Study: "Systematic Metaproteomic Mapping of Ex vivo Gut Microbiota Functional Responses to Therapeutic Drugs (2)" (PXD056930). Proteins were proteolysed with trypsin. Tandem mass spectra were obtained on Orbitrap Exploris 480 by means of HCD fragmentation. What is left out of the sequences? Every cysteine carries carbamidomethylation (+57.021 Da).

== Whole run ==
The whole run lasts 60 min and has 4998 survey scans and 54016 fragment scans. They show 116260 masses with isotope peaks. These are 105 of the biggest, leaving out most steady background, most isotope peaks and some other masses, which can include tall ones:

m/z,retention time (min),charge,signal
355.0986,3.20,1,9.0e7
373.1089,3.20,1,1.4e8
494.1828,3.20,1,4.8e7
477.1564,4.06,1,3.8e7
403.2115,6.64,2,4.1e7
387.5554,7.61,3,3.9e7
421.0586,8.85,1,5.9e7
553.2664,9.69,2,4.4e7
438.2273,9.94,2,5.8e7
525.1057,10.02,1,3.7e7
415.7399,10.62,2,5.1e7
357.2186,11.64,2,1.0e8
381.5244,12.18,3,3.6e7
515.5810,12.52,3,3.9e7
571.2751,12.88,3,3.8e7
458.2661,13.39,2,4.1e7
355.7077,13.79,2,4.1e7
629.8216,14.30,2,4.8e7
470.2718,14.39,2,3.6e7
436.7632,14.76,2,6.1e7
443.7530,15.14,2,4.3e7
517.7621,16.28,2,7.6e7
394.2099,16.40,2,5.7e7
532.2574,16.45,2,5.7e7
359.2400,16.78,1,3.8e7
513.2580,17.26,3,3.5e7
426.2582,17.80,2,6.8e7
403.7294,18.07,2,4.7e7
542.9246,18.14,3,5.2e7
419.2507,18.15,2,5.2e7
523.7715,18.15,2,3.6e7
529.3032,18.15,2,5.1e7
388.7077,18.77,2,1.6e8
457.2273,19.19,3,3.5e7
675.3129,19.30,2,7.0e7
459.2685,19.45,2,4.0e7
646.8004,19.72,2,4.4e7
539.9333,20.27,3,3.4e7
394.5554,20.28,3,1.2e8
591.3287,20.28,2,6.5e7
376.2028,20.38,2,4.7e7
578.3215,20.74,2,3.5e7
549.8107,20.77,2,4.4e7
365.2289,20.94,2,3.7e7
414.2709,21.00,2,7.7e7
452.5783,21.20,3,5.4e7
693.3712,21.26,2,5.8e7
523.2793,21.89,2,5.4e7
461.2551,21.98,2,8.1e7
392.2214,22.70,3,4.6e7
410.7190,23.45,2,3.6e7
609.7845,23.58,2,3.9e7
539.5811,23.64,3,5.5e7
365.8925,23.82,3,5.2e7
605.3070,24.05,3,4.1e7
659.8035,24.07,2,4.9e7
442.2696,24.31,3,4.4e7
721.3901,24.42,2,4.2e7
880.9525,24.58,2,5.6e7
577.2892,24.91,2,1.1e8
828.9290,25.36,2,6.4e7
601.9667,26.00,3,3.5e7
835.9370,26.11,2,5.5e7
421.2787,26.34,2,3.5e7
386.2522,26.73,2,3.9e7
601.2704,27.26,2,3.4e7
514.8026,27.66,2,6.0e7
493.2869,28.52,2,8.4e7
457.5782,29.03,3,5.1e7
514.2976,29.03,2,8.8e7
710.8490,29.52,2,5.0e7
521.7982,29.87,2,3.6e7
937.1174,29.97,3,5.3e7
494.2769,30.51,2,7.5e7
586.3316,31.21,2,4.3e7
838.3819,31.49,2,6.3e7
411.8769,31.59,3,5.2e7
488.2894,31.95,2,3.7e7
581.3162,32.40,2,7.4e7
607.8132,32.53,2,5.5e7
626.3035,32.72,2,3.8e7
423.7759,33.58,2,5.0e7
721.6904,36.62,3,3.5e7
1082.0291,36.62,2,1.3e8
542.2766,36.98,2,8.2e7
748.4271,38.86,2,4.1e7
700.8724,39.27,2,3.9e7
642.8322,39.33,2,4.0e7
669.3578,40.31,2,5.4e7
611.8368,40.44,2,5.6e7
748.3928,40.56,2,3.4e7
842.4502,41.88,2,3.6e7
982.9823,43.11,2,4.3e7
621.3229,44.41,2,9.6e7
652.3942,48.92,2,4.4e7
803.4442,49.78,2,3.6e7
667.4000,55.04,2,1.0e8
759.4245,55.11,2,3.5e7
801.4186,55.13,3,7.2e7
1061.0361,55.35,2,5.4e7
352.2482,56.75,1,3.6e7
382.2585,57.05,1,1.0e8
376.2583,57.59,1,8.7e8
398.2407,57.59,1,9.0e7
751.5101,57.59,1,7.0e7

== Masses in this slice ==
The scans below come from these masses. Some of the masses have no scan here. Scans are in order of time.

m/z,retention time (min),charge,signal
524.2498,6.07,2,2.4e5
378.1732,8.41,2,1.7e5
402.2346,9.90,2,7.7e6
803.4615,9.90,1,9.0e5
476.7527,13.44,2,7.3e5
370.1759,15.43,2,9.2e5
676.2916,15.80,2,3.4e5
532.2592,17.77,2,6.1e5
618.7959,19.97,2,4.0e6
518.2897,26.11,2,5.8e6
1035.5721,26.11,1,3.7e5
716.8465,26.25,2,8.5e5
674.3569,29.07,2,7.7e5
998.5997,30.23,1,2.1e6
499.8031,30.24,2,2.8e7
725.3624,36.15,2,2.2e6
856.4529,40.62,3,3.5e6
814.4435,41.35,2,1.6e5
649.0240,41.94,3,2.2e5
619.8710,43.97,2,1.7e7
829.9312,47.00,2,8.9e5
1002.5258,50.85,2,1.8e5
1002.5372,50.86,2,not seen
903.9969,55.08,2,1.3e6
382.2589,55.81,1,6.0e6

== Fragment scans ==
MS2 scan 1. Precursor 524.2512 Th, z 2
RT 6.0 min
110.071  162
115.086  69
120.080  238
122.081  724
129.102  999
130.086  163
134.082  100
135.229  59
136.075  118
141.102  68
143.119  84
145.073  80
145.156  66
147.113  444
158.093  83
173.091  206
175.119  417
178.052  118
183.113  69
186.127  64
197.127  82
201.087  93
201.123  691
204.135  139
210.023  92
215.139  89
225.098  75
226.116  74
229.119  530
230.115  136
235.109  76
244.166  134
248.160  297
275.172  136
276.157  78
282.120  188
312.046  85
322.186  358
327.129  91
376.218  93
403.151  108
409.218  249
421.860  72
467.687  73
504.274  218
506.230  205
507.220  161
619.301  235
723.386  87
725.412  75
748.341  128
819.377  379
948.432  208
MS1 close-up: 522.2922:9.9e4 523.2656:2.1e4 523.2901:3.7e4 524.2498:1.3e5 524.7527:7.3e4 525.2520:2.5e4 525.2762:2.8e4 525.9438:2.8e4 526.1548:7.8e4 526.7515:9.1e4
Proposed sequence: VEAEN[+0.9840]GATAGK
Confidence: high
Ions assigned: y1-H2O = 129.102, y1-NH3 = 130.086, y1 = 147.113, a2 = 201.123, y2 = 204.135, b2 = 229.119, int. GAT = 230.115, y3 = 275.172, y4 = 376.218, y6 = 504.274, y7 = 619.301, y8 = 748.341, y9 = 819.377, y10 = 948.432

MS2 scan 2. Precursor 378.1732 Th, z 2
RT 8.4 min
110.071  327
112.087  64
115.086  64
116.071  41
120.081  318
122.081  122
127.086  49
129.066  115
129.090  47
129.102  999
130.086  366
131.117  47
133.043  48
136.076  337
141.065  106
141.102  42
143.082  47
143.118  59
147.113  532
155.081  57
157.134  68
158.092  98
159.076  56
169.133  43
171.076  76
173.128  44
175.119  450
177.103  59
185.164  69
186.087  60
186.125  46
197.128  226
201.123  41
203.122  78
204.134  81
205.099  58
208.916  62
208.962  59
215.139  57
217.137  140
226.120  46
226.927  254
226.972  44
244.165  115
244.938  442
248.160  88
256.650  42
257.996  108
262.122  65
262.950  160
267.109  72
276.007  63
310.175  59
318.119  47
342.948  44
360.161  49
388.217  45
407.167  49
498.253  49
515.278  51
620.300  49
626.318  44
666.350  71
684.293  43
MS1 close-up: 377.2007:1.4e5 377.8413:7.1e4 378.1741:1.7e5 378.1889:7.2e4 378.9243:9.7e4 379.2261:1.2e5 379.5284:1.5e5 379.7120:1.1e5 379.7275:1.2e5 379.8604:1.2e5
Proposed sequence: AGFM[+15.9949]EGK
Confidence: low
Ions assigned: Imm-F = 120.081, b2 = 129.066, y1-H2O = 129.102, y1-NH3 = 130.086, y1 = 147.113, y2-H2O = 186.125, y2 = 204.134, y6-CH4SO = 620.300, y6 = 684.293

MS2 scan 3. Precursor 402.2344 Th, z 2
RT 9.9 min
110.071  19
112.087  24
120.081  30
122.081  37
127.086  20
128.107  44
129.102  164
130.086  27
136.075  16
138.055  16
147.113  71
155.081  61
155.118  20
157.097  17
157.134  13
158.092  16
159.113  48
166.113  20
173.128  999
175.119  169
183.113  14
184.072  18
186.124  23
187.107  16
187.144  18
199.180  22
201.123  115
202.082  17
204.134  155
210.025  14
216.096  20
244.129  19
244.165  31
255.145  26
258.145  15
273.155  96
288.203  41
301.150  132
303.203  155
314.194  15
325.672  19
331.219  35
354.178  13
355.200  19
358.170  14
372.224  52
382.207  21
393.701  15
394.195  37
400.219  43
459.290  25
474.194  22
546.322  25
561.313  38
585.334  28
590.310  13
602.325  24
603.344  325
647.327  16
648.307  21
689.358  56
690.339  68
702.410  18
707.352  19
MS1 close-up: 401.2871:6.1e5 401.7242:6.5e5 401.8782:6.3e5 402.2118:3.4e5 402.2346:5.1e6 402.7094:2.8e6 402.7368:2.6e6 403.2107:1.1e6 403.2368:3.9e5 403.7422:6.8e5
Proposed sequence: TVGSGVVGK
Confidence: high
Ions assigned: y1-H2O = 129.102, y1-NH3 = 130.086, y1 = 147.113, int. VG = 157.097, a2 = 173.128, b2-H2O = 183.113, int. GSG-H2O = 184.072, y2-H2O = 186.124, y2-NH3 = 187.107, b2 = 201.123, int. GSG = 202.082, y2 = 204.134, int. VGS = 244.129, b3 = 258.145, int. VGSG = 301.150, y3 = 303.203, y5 = 459.290, y6 = 546.322, y7-H2O = 585.334, y7 = 603.344, y8 = 702.410

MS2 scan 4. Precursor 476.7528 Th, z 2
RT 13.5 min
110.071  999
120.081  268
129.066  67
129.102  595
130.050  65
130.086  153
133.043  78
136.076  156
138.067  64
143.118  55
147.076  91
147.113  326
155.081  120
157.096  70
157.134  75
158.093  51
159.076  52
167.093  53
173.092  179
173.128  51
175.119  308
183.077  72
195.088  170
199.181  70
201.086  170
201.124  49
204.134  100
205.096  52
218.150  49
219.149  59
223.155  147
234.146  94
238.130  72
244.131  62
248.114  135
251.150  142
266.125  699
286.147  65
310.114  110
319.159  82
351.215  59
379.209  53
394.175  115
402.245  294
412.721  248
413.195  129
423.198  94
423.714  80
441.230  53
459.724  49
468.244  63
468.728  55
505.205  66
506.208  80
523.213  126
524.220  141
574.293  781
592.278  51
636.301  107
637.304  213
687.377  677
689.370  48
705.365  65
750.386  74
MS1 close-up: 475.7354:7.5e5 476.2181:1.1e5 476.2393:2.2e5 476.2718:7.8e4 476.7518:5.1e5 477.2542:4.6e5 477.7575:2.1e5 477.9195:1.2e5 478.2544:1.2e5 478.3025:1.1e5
Proposed sequence: AGHLGDVQR
Confidence: high
Ions assigned: Imm-H = 110.071, b2 = 129.066, y1-NH3 = 158.093, int. GH-CO = 167.093, y1 = 175.119, int. GH = 195.088, int. HL-CO = 223.155, a3 = 238.130, b3-H2O = 248.114, int. HL = 251.150, b3 = 266.125, y2-NH3 = 286.147, a4 = 351.215, b4 = 379.209, y3 = 402.245, y7++ = 412.721, int. HLGD = 423.198, y8++ = 441.230, y5 = 574.293, y6 = 687.377

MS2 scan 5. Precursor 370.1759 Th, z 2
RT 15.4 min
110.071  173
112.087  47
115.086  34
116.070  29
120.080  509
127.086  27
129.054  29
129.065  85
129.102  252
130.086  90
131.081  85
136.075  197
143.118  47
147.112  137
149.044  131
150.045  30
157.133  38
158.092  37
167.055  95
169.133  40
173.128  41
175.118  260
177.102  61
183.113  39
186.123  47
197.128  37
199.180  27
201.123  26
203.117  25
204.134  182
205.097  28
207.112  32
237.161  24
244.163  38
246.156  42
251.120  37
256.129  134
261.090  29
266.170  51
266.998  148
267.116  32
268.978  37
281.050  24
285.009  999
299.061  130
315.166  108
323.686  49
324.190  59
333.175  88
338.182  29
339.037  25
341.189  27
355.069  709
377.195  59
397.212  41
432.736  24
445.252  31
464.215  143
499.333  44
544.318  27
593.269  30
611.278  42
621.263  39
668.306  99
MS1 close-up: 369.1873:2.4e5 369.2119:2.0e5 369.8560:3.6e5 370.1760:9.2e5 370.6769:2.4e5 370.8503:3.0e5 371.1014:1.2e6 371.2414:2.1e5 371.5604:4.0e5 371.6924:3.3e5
Proposed sequence: AGFMEGK
Confidence: fairly high
Ions assigned: Imm-F = 120.080, b2 = 129.065, y1-H2O = 129.102, y1-NH3 = 130.086, y1 = 147.112, y2-H2O = 186.123, y2 = 204.134, y3-H2O = 315.166, y3 = 333.175, y4 = 464.215, y5-H2O = 593.269, y5 = 611.278, y6 = 668.306

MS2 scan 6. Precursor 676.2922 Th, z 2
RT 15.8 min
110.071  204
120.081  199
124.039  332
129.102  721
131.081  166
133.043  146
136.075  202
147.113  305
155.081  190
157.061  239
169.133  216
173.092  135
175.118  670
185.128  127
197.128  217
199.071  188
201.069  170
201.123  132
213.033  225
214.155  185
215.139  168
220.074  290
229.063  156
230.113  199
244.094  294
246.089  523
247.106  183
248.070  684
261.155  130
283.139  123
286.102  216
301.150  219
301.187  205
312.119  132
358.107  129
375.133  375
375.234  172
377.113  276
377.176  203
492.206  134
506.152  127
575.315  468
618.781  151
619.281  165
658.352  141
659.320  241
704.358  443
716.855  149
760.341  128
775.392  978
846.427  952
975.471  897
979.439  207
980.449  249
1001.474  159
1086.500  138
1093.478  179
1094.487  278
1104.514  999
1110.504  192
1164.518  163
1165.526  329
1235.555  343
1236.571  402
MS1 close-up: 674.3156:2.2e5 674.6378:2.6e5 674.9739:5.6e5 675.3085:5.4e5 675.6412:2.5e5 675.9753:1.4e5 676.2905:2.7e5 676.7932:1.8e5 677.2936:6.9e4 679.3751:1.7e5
Proposed sequence: SCEEAAEAETVR
Confidence: high
Ions assigned: Imm-C(cam) = 133.043, y1 = 175.118, a2 = 220.074, b2 = 248.070, y3 = 375.234, b3 = 377.113, b4 = 506.152, y5 = 575.315, y6 = 704.358, y7 = 775.392, y8 = 846.427, y9 = 975.471, y10-H2O = 1086.500, y10 = 1104.514

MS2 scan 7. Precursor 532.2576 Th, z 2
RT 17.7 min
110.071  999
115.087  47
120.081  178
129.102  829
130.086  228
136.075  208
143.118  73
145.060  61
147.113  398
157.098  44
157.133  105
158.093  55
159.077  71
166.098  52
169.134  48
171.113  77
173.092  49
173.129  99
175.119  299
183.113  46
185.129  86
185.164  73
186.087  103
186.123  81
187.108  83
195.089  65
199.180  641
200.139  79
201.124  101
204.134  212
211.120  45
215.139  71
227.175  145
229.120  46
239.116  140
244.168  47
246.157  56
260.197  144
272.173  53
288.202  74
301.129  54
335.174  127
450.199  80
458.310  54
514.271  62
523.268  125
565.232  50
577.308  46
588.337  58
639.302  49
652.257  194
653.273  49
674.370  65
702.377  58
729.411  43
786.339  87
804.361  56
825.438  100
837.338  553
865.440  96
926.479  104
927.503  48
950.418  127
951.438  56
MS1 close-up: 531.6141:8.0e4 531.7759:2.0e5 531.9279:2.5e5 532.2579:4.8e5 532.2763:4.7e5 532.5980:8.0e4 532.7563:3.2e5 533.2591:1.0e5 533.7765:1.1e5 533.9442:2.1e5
Proposed sequence: LLGQSDDMGK
Confidence: high
Ions assigned: y1-H2O = 129.102, y1-NH3 = 130.086, y1 = 147.113, y2-H2O = 186.123, y2-NH3 = 187.108, a2 = 199.180, y2 = 204.134, b2 = 227.175, y3 = 335.174, y4 = 450.199, y5 = 565.232, y6 = 652.257, y8 = 837.338, y9 = 950.418

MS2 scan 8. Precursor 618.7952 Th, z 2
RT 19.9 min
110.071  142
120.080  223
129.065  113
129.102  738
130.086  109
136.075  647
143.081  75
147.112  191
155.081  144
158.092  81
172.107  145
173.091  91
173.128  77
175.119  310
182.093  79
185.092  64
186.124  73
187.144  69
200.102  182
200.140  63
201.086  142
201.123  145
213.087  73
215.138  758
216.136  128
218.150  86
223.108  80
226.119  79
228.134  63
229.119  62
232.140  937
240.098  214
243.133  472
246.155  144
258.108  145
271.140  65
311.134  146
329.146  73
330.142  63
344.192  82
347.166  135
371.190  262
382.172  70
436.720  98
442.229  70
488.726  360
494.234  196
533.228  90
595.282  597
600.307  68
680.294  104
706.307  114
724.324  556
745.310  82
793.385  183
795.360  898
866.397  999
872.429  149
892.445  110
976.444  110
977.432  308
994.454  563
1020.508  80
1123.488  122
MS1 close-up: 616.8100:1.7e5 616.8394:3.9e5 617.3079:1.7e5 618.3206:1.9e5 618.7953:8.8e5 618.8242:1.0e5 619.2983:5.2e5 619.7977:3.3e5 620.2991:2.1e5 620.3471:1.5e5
Proposed sequence: LEQAAETFDGR
Confidence: high
Ions assigned: Imm-F = 120.080, int. AA = 143.081, y1-NH3 = 158.092, int. QA-CO = 172.107, int. AE-CO = 173.091, y1 = 175.119, int. QA = 200.102, int. AE = 201.086, a2 = 215.138, y2 = 232.140, int. EQ-H2O = 240.098, b2 = 243.133, int. EQ = 258.108, int. QAA = 271.140, int. EQA-H2O = 311.134, int. EQA = 329.146, y3-NH3 = 330.142, y3 = 347.166, b3 = 371.190, b4 = 442.229, y9-H2O++ = 488.726, y4 = 494.234, y5 = 595.282, y6-H2O = 706.307, y6 = 724.324, y7 = 795.360, y8 = 866.397, y9-H2O = 976.444, y9-NH3 = 977.432, y9 = 994.454, y10 = 1123.488

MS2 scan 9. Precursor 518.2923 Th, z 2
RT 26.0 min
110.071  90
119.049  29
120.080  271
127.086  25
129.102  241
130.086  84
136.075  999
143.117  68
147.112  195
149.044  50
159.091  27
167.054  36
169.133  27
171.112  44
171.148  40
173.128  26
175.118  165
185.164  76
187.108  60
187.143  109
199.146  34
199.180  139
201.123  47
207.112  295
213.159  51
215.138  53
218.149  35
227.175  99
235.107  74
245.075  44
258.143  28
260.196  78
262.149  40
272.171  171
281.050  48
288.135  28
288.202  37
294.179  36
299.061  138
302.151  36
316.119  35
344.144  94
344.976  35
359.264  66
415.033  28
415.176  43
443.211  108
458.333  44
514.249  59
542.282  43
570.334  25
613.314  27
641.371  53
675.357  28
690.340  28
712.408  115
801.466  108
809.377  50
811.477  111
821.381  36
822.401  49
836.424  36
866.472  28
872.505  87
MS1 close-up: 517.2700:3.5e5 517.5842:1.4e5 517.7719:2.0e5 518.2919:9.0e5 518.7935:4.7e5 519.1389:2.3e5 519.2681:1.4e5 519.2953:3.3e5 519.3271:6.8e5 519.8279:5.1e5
Proposed sequence: YADEVVVIK
Confidence: high
Ions assigned: y1-H2O = 129.102, y1-NH3 = 130.086, Imm-Y = 136.075, y1 = 147.112, a2 = 207.112, b2 = 235.107, y2 = 260.196, int. DEV = 344.144, y3 = 359.264, int. DEVV = 443.211, y4 = 458.333, y7 = 801.466, y8 = 872.505

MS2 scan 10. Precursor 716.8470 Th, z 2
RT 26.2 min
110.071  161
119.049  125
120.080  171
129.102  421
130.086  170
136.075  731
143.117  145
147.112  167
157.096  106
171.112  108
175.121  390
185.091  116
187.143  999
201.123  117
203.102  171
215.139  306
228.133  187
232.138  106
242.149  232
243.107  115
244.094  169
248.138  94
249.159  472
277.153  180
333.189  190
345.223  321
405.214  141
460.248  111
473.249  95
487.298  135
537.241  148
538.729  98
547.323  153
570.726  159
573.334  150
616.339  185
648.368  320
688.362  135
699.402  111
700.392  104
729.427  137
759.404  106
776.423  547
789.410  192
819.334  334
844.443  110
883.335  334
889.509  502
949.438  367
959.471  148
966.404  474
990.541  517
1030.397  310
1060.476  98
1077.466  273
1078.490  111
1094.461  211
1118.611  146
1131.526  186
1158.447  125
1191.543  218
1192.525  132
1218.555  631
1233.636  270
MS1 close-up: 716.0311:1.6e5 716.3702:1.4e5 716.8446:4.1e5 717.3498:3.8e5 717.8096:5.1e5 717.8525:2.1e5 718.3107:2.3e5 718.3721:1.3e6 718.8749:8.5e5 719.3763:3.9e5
Proposed sequence: TLSGDDDLEAAAVR
Confidence: high
Ions assigned: y1 = 175.121, a2 = 187.143, b2 = 215.139, int. AAV = 242.149, y3 = 345.223, y5 = 487.298, y6 = 616.339, y7 = 729.427, y8 = 844.443, y9 = 959.471, y11 = 1131.526, y12 = 1218.555

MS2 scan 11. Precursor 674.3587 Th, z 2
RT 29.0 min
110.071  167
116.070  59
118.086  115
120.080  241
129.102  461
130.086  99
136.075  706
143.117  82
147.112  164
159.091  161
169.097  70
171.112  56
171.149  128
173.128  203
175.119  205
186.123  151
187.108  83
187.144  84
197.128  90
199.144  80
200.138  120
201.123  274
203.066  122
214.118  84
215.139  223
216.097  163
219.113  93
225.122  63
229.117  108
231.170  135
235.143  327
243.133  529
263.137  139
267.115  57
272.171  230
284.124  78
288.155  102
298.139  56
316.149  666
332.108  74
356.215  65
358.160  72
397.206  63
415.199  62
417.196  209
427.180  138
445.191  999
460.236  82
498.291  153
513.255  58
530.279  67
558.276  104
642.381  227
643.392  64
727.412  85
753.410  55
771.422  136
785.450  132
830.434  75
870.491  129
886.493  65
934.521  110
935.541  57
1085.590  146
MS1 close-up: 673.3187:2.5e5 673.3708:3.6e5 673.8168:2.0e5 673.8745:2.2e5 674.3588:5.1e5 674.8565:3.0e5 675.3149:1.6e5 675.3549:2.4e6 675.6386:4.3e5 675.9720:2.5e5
Proposed sequence: VYSQVEPADLVK
Confidence: fairly high
Ions assigned: y1-H2O = 129.102, y1-NH3 = 130.086, Imm-Y = 136.075, y1 = 147.112, a2 = 235.143, b2 = 263.137, int. PAD = 284.124, int. EPA = 298.139, int. VEPA = 397.206, y6 = 642.381, y7-H2O = 753.410, y7 = 771.422, y8 = 870.491, y10 = 1085.590

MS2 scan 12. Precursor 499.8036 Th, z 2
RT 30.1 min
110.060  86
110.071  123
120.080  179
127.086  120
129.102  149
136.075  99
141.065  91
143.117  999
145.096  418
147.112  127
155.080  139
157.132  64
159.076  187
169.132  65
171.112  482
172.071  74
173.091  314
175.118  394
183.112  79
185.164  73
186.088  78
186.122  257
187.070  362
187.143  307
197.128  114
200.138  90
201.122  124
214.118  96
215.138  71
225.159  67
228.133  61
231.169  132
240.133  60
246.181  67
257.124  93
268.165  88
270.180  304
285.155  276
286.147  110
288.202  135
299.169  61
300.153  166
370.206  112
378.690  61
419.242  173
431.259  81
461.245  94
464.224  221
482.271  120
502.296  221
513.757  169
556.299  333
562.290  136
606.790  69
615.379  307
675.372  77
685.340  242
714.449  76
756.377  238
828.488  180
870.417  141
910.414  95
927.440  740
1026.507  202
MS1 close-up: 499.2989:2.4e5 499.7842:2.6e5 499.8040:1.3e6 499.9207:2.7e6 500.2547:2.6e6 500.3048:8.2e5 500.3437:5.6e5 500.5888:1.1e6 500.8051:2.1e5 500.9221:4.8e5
Proposed sequence: GINVLANAVK
Confidence: high
Ions assigned: y1-H2O = 129.102, a2 = 143.117, y1 = 147.112, b2 = 171.112, y2 = 246.181, int. ANA = 257.124, b3 = 285.155, int. LAN = 299.169, int. LANA = 370.206, y4 = 431.259, y5 = 502.296, y6 = 615.379, y7 = 714.449, y8 = 828.488
Likely also present: ATLGEVGNAEHMLR (3+), giving b2 = 173.091, y1 = 175.118, y2 = 288.202, y3 = 419.242, y4 = 556.299, y5 = 685.340, y6 = 756.377, y7 = 870.417, y8 = 927.440, y9 = 1026.507

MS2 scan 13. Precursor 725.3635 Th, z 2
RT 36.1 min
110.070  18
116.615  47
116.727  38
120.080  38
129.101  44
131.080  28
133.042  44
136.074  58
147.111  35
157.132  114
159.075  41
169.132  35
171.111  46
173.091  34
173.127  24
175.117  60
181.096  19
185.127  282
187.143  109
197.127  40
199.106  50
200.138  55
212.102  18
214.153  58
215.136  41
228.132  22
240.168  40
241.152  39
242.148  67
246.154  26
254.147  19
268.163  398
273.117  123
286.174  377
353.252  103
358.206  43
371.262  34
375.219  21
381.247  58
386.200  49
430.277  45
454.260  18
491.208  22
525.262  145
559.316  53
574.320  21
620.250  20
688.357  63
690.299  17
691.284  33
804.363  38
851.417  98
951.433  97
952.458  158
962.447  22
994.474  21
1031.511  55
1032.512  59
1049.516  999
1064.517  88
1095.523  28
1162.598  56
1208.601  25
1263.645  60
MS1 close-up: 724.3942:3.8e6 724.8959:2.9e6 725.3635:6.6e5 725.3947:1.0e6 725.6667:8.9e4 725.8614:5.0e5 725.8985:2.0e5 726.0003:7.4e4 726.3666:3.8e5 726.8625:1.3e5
Proposed sequence: SANIIFDDAQLDK
Confidence: fairly high
Ions assigned: Imm-F = 120.080, y1-H2O = 129.101, a2 = 131.080, y1 = 147.111, b2 = 159.075, b3 = 273.117, a4 = 358.206, y3 = 375.219, b4 = 386.200, y5 = 574.320, y7 = 804.363, y8 = 951.433, y9 = 1064.517
Likely also present: LATLPTYEEAIAR (2+), giving y1 = 175.117, b2 = 185.127, y2 = 246.154, b3 = 286.174, y4 = 430.277, y5 = 559.316, y6 = 688.357, y7 = 851.417, y9 = 1049.516, y10 = 1162.598, y11 = 1263.645

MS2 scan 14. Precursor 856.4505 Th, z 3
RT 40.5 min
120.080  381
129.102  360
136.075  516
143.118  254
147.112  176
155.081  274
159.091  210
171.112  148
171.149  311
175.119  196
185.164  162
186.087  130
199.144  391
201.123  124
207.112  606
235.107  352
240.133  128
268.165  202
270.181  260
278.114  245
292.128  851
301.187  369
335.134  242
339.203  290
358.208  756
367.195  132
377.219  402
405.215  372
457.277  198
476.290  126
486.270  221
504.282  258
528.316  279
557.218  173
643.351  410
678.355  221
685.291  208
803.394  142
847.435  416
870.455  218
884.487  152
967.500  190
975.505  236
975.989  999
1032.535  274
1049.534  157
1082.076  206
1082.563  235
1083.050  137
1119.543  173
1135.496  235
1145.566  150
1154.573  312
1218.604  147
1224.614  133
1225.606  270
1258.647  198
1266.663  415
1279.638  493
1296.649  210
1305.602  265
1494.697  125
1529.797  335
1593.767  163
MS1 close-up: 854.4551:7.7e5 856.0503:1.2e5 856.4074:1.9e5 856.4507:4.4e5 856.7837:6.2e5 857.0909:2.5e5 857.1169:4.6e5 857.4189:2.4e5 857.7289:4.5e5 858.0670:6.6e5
Proposed sequence: SFGIVIPDSAGEKPDQGEVIAVGPGK
Confidence: fairly high
Ions assigned: Imm-F = 120.080, y1-H2O = 129.102, y1 = 147.112, a2 = 207.112, b2 = 235.107, int. GIV = 270.181, b3 = 292.128, y3 = 301.187, y4 = 358.208, a4 = 377.219, b4 = 405.215, y5 = 457.277, a5 = 476.290, b5-H2O = 486.270, b5 = 504.282, y6 = 528.316, int. PDSAGE = 557.218, y20++ = 975.989, y21++ = 1032.535, y22++ = 1082.076, y13 = 1266.663

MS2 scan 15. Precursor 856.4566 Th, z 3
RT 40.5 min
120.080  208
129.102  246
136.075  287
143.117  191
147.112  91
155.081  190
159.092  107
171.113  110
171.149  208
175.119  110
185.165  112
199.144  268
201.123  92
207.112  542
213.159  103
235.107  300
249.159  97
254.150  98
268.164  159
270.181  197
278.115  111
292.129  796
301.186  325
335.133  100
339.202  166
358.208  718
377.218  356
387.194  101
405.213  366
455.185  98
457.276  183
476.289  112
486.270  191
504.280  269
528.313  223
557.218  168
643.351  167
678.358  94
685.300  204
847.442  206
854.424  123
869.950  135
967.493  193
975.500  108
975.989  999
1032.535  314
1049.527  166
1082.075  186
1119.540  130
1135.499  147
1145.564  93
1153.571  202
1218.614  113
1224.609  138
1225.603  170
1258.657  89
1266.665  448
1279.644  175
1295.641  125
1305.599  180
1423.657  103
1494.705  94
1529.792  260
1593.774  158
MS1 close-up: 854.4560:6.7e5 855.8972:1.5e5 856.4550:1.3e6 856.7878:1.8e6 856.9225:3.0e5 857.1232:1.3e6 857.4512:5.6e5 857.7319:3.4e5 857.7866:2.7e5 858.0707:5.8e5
Same precursor as scan 14 and at about the same time. The peaks in common include that scan's y3, y4, y5, y6, y13, y20++, y21++ and y22++.
Proposed sequence: SFGIVIPDSAGEKPDQGEVIAVGPGK
Confidence: fairly high
Ions assigned: Imm-F = 120.080, y1-H2O = 129.102, int. GI-CO = 143.117, y1 = 147.112, int. GP = 155.081, int. GI = 171.113, int. IV-CO = 185.165, a2 = 207.112, int. IV = 213.159, b2 = 235.107, int. VGP = 254.150, int. GIV = 270.181, b3 = 292.129, y3 = 301.186, y4 = 358.208, a4 = 377.218, b4 = 405.213, y5 = 457.276, a5 = 476.289, b5-H2O = 486.270, b5 = 504.280, y6 = 528.313, int. PDSAGE = 557.218, y18++ = 869.950, y20++ = 975.989, y21++ = 1032.535, y22++ = 1082.075, y13 = 1266.665

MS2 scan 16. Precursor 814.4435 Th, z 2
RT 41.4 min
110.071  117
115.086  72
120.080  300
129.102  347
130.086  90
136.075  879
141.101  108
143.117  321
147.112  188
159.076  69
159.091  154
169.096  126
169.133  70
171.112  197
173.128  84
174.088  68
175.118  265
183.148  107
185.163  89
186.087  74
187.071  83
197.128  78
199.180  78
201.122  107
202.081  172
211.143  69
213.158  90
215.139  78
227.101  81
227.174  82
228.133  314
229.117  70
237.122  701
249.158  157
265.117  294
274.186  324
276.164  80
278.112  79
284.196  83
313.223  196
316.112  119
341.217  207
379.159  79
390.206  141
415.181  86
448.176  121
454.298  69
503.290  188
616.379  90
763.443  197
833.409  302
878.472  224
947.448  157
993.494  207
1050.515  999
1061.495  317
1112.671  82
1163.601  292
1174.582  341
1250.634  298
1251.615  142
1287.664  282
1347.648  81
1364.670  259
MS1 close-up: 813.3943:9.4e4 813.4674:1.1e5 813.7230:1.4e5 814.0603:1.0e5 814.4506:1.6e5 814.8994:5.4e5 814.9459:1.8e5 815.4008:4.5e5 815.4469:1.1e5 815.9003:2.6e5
Proposed sequence: AIGVIINNPEFADVR
Confidence: high
Ions assigned: Imm-F = 120.080, y1 = 175.118, y2 = 274.186, a4 = 313.223, b4 = 341.217, b5 = 454.298, y7 = 833.409, y8 = 947.448, y9 = 1061.495, y10 = 1174.582, y11 = 1287.664

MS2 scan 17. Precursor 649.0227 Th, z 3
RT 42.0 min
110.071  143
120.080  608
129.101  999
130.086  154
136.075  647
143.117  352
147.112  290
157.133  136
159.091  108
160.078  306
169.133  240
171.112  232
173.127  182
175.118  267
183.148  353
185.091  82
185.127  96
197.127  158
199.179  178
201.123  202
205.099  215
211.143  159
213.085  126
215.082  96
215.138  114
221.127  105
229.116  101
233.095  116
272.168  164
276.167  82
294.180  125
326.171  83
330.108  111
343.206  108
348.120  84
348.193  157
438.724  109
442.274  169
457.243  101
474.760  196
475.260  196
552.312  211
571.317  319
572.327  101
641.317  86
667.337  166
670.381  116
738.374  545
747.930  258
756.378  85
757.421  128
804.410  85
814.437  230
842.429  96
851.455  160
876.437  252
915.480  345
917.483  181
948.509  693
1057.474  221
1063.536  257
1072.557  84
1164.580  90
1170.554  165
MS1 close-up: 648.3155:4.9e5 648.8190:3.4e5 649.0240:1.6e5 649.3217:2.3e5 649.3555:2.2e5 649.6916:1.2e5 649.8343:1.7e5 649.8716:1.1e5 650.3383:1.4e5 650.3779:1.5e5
Proposed sequence: GLTFKPCLLTGSVEVAPR
Confidence: high
Ions assigned: Imm-F = 120.080, a2 = 143.117, b2 = 171.112, y1 = 175.118, y2 = 272.168, y3 = 343.206, y4 = 442.274, y5 = 571.317, y6 = 670.381, y7 = 757.421, b7 = 804.410, y8 = 814.437, y9 = 915.480, b8 = 917.483
Likely also present: MTDPIADYLTR (2+), giving b2 = 233.095, y2 = 276.167, b3 = 348.120, y4 = 552.312, y5 = 667.337, y6 = 738.374, y7 = 851.455, y8 = 948.509, y9 = 1063.536, y10 = 1164.580

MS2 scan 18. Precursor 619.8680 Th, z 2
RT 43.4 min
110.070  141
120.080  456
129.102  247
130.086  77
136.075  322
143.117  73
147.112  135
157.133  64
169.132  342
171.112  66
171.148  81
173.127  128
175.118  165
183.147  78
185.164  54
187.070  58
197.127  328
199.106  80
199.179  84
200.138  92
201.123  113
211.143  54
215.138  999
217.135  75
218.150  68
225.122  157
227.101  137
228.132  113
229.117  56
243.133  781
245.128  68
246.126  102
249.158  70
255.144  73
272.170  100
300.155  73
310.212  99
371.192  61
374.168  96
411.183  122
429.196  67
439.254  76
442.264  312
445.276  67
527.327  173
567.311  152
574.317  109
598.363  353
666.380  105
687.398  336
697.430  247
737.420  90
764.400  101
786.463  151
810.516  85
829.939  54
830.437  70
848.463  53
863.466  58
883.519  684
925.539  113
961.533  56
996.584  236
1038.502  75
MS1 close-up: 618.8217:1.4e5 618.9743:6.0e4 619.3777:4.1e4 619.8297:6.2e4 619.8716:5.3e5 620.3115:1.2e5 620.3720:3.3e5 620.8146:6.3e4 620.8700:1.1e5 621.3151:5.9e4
Proposed sequence: ELLPVLEQVAK
Confidence: high
Ions assigned: y1-H2O = 129.102, y1-NH3 = 130.086, y1 = 147.112, y2-H2O = 200.138, y2-NH3 = 201.123, a2 = 215.138, y2 = 218.150, b2-H2O = 225.122, b2 = 243.133, int. LPV = 310.212, int. LEQ = 371.192, int. PVLE = 439.254, y8++ = 442.264, y4 = 445.276, int. PVLEQ = 567.311, y5 = 574.317, int. PVLEQV = 666.380, y6 = 687.398, y7 = 786.463, y8 = 883.519

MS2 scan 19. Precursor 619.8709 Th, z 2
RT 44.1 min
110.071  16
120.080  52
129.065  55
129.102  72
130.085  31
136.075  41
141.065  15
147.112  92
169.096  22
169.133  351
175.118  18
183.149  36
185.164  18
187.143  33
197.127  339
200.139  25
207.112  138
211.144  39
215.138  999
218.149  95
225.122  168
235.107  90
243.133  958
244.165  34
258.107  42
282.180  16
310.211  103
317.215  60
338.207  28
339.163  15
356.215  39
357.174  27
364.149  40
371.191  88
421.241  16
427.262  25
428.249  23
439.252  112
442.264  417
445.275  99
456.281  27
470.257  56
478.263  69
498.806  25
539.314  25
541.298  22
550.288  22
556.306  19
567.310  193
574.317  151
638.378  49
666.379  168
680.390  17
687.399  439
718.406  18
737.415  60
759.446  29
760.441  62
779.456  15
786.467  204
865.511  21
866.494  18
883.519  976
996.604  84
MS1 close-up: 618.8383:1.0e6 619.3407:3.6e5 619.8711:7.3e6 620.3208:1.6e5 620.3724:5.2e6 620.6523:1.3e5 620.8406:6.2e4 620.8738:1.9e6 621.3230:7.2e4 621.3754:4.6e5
Same precursor as scan 18. The peaks in common include that scan's y1, y2, y4, y5, y6, y7, y8 and y8++.
Proposed sequence: ELLPVLEQVAK
Confidence: high
Ions assigned: y1-H2O = 129.102, y1-NH3 = 130.085, y1 = 147.112, int. PV-CO = 169.133, int. LP-CO = 183.149, int. PV = 197.127, y2-H2O = 200.139, int. LP = 211.144, a2 = 215.138, y2 = 218.149, b2-H2O = 225.122, b2 = 243.133, int. EQ = 258.107, int. LPV = 310.211, y3 = 317.215, b3-H2O = 338.207, int. EQV-H2O = 339.163, b3 = 356.215, int. EQV = 357.174, int. LEQ = 371.191, y4-H2O = 427.262, y4-NH3 = 428.249, int. PVLE = 439.252, y8++ = 442.264, y4 = 445.275, int. VLEQ = 470.257, y9++ = 498.806, y5-H2O = 556.306, int. PVLEQ = 567.310, y5 = 574.317, int. PVLEQV = 666.379, y6 = 687.399, y7 = 786.467, y8-H2O = 865.511, y8-NH3 = 866.494, y8 = 883.519, y9 = 996.604

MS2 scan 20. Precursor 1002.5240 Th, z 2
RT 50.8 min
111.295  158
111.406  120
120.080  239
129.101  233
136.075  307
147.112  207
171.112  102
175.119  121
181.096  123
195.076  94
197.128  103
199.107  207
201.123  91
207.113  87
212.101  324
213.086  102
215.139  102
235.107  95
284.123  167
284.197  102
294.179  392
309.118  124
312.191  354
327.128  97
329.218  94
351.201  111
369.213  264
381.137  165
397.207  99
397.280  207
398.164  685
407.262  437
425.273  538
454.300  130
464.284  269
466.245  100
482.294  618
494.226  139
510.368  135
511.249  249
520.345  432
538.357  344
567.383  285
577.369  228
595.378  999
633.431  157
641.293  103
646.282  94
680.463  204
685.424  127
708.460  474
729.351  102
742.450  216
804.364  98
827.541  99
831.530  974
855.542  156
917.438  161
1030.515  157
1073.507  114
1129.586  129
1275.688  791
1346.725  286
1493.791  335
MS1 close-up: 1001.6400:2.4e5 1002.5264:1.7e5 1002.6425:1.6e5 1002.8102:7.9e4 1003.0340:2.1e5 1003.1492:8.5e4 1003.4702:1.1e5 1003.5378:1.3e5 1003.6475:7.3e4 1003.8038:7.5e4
Proposed sequence: NPDAIFAPGNFTESALLVK
Confidence: fairly high
Ions assigned: Imm-F = 120.080, y1-H2O = 129.101, y1 = 147.112, b2-NH3 = 195.076, b2 = 212.101, int. PDA = 284.123, b3-H2O = 309.118, b3 = 327.128, b4-NH3 = 381.137, int. PDAI = 397.207, int. ALLV = 397.280, b4 = 398.164, b5-NH3 = 494.226, b5 = 511.249, b6-NH3 = 641.293, int. PGNFTE = 646.282, b7 = 729.351, y12 = 1275.688, y13 = 1346.725, y14 = 1493.791

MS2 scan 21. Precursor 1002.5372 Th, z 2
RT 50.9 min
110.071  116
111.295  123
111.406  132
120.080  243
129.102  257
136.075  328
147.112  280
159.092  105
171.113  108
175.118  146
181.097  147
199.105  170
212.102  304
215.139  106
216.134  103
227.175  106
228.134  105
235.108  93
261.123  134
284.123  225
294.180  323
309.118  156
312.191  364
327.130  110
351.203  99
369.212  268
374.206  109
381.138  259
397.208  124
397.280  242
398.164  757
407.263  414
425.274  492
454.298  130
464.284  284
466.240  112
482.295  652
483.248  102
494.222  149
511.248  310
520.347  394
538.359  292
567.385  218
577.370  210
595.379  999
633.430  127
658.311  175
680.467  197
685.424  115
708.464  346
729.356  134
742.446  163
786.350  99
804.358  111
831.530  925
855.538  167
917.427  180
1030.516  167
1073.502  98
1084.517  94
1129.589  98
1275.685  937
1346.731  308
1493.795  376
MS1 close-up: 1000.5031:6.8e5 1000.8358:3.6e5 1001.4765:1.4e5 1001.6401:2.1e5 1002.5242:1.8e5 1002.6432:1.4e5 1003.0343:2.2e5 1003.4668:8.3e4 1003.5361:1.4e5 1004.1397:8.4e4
Same precursor as scan 20 and at about the same time. The peaks in common include that scan's b3, b4, b5, b7, y1, y12, y13 and y14.
Proposed sequence: NPDAIFAPGNFTESALLVK
Confidence: fairly high
Ions assigned: Imm-F = 120.080, y1-H2O = 129.102, y1 = 147.112, b2 = 212.102, int. PDA = 284.123, b3-H2O = 309.118, b3 = 327.130, b4-NH3 = 381.138, int. PDAI = 397.208, int. ALLV = 397.280, b4 = 398.164, b5-NH3 = 494.222, b5 = 511.248, b6 = 658.311, b7 = 729.356, y12 = 1275.685, y13 = 1346.731, y14 = 1493.795

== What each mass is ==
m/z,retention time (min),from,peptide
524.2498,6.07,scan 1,VEAEN[+0.9840]GATAGK
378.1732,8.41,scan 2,AGFM[+15.9949]EGK (uncertain)
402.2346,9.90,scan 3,TVGSGVVGK
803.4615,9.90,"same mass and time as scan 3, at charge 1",TVGSGVVGK
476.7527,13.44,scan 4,AGHLGDVQR
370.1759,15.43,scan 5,AGFMEGK
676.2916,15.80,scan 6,SCEEAAEAETVR
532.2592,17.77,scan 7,LLGQSDDMGK
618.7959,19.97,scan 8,LEQAAETFDGR
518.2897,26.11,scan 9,YADEVVVIK
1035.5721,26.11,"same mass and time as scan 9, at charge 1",YADEVVVIK
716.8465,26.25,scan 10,TLSGDDDLEAAAVR
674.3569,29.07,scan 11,VYSQVEPADLVK
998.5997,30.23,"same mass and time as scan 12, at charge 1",GINVLANAVK
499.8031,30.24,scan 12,GINVLANAVK
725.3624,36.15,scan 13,SANIIFDDAQLDK
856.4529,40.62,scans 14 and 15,SFGIVIPDSAGEKPDQGEVIAVGPGK
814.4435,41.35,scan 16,AIGVIINNPEFADVR
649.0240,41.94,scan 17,GLTFKPCLLTGSVEVAPR
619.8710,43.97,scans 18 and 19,ELLPVLEQVAK
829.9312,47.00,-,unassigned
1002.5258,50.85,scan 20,NPDAIFAPGNFTESALLVK
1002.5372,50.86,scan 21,NPDAIFAPGNFTESALLVK
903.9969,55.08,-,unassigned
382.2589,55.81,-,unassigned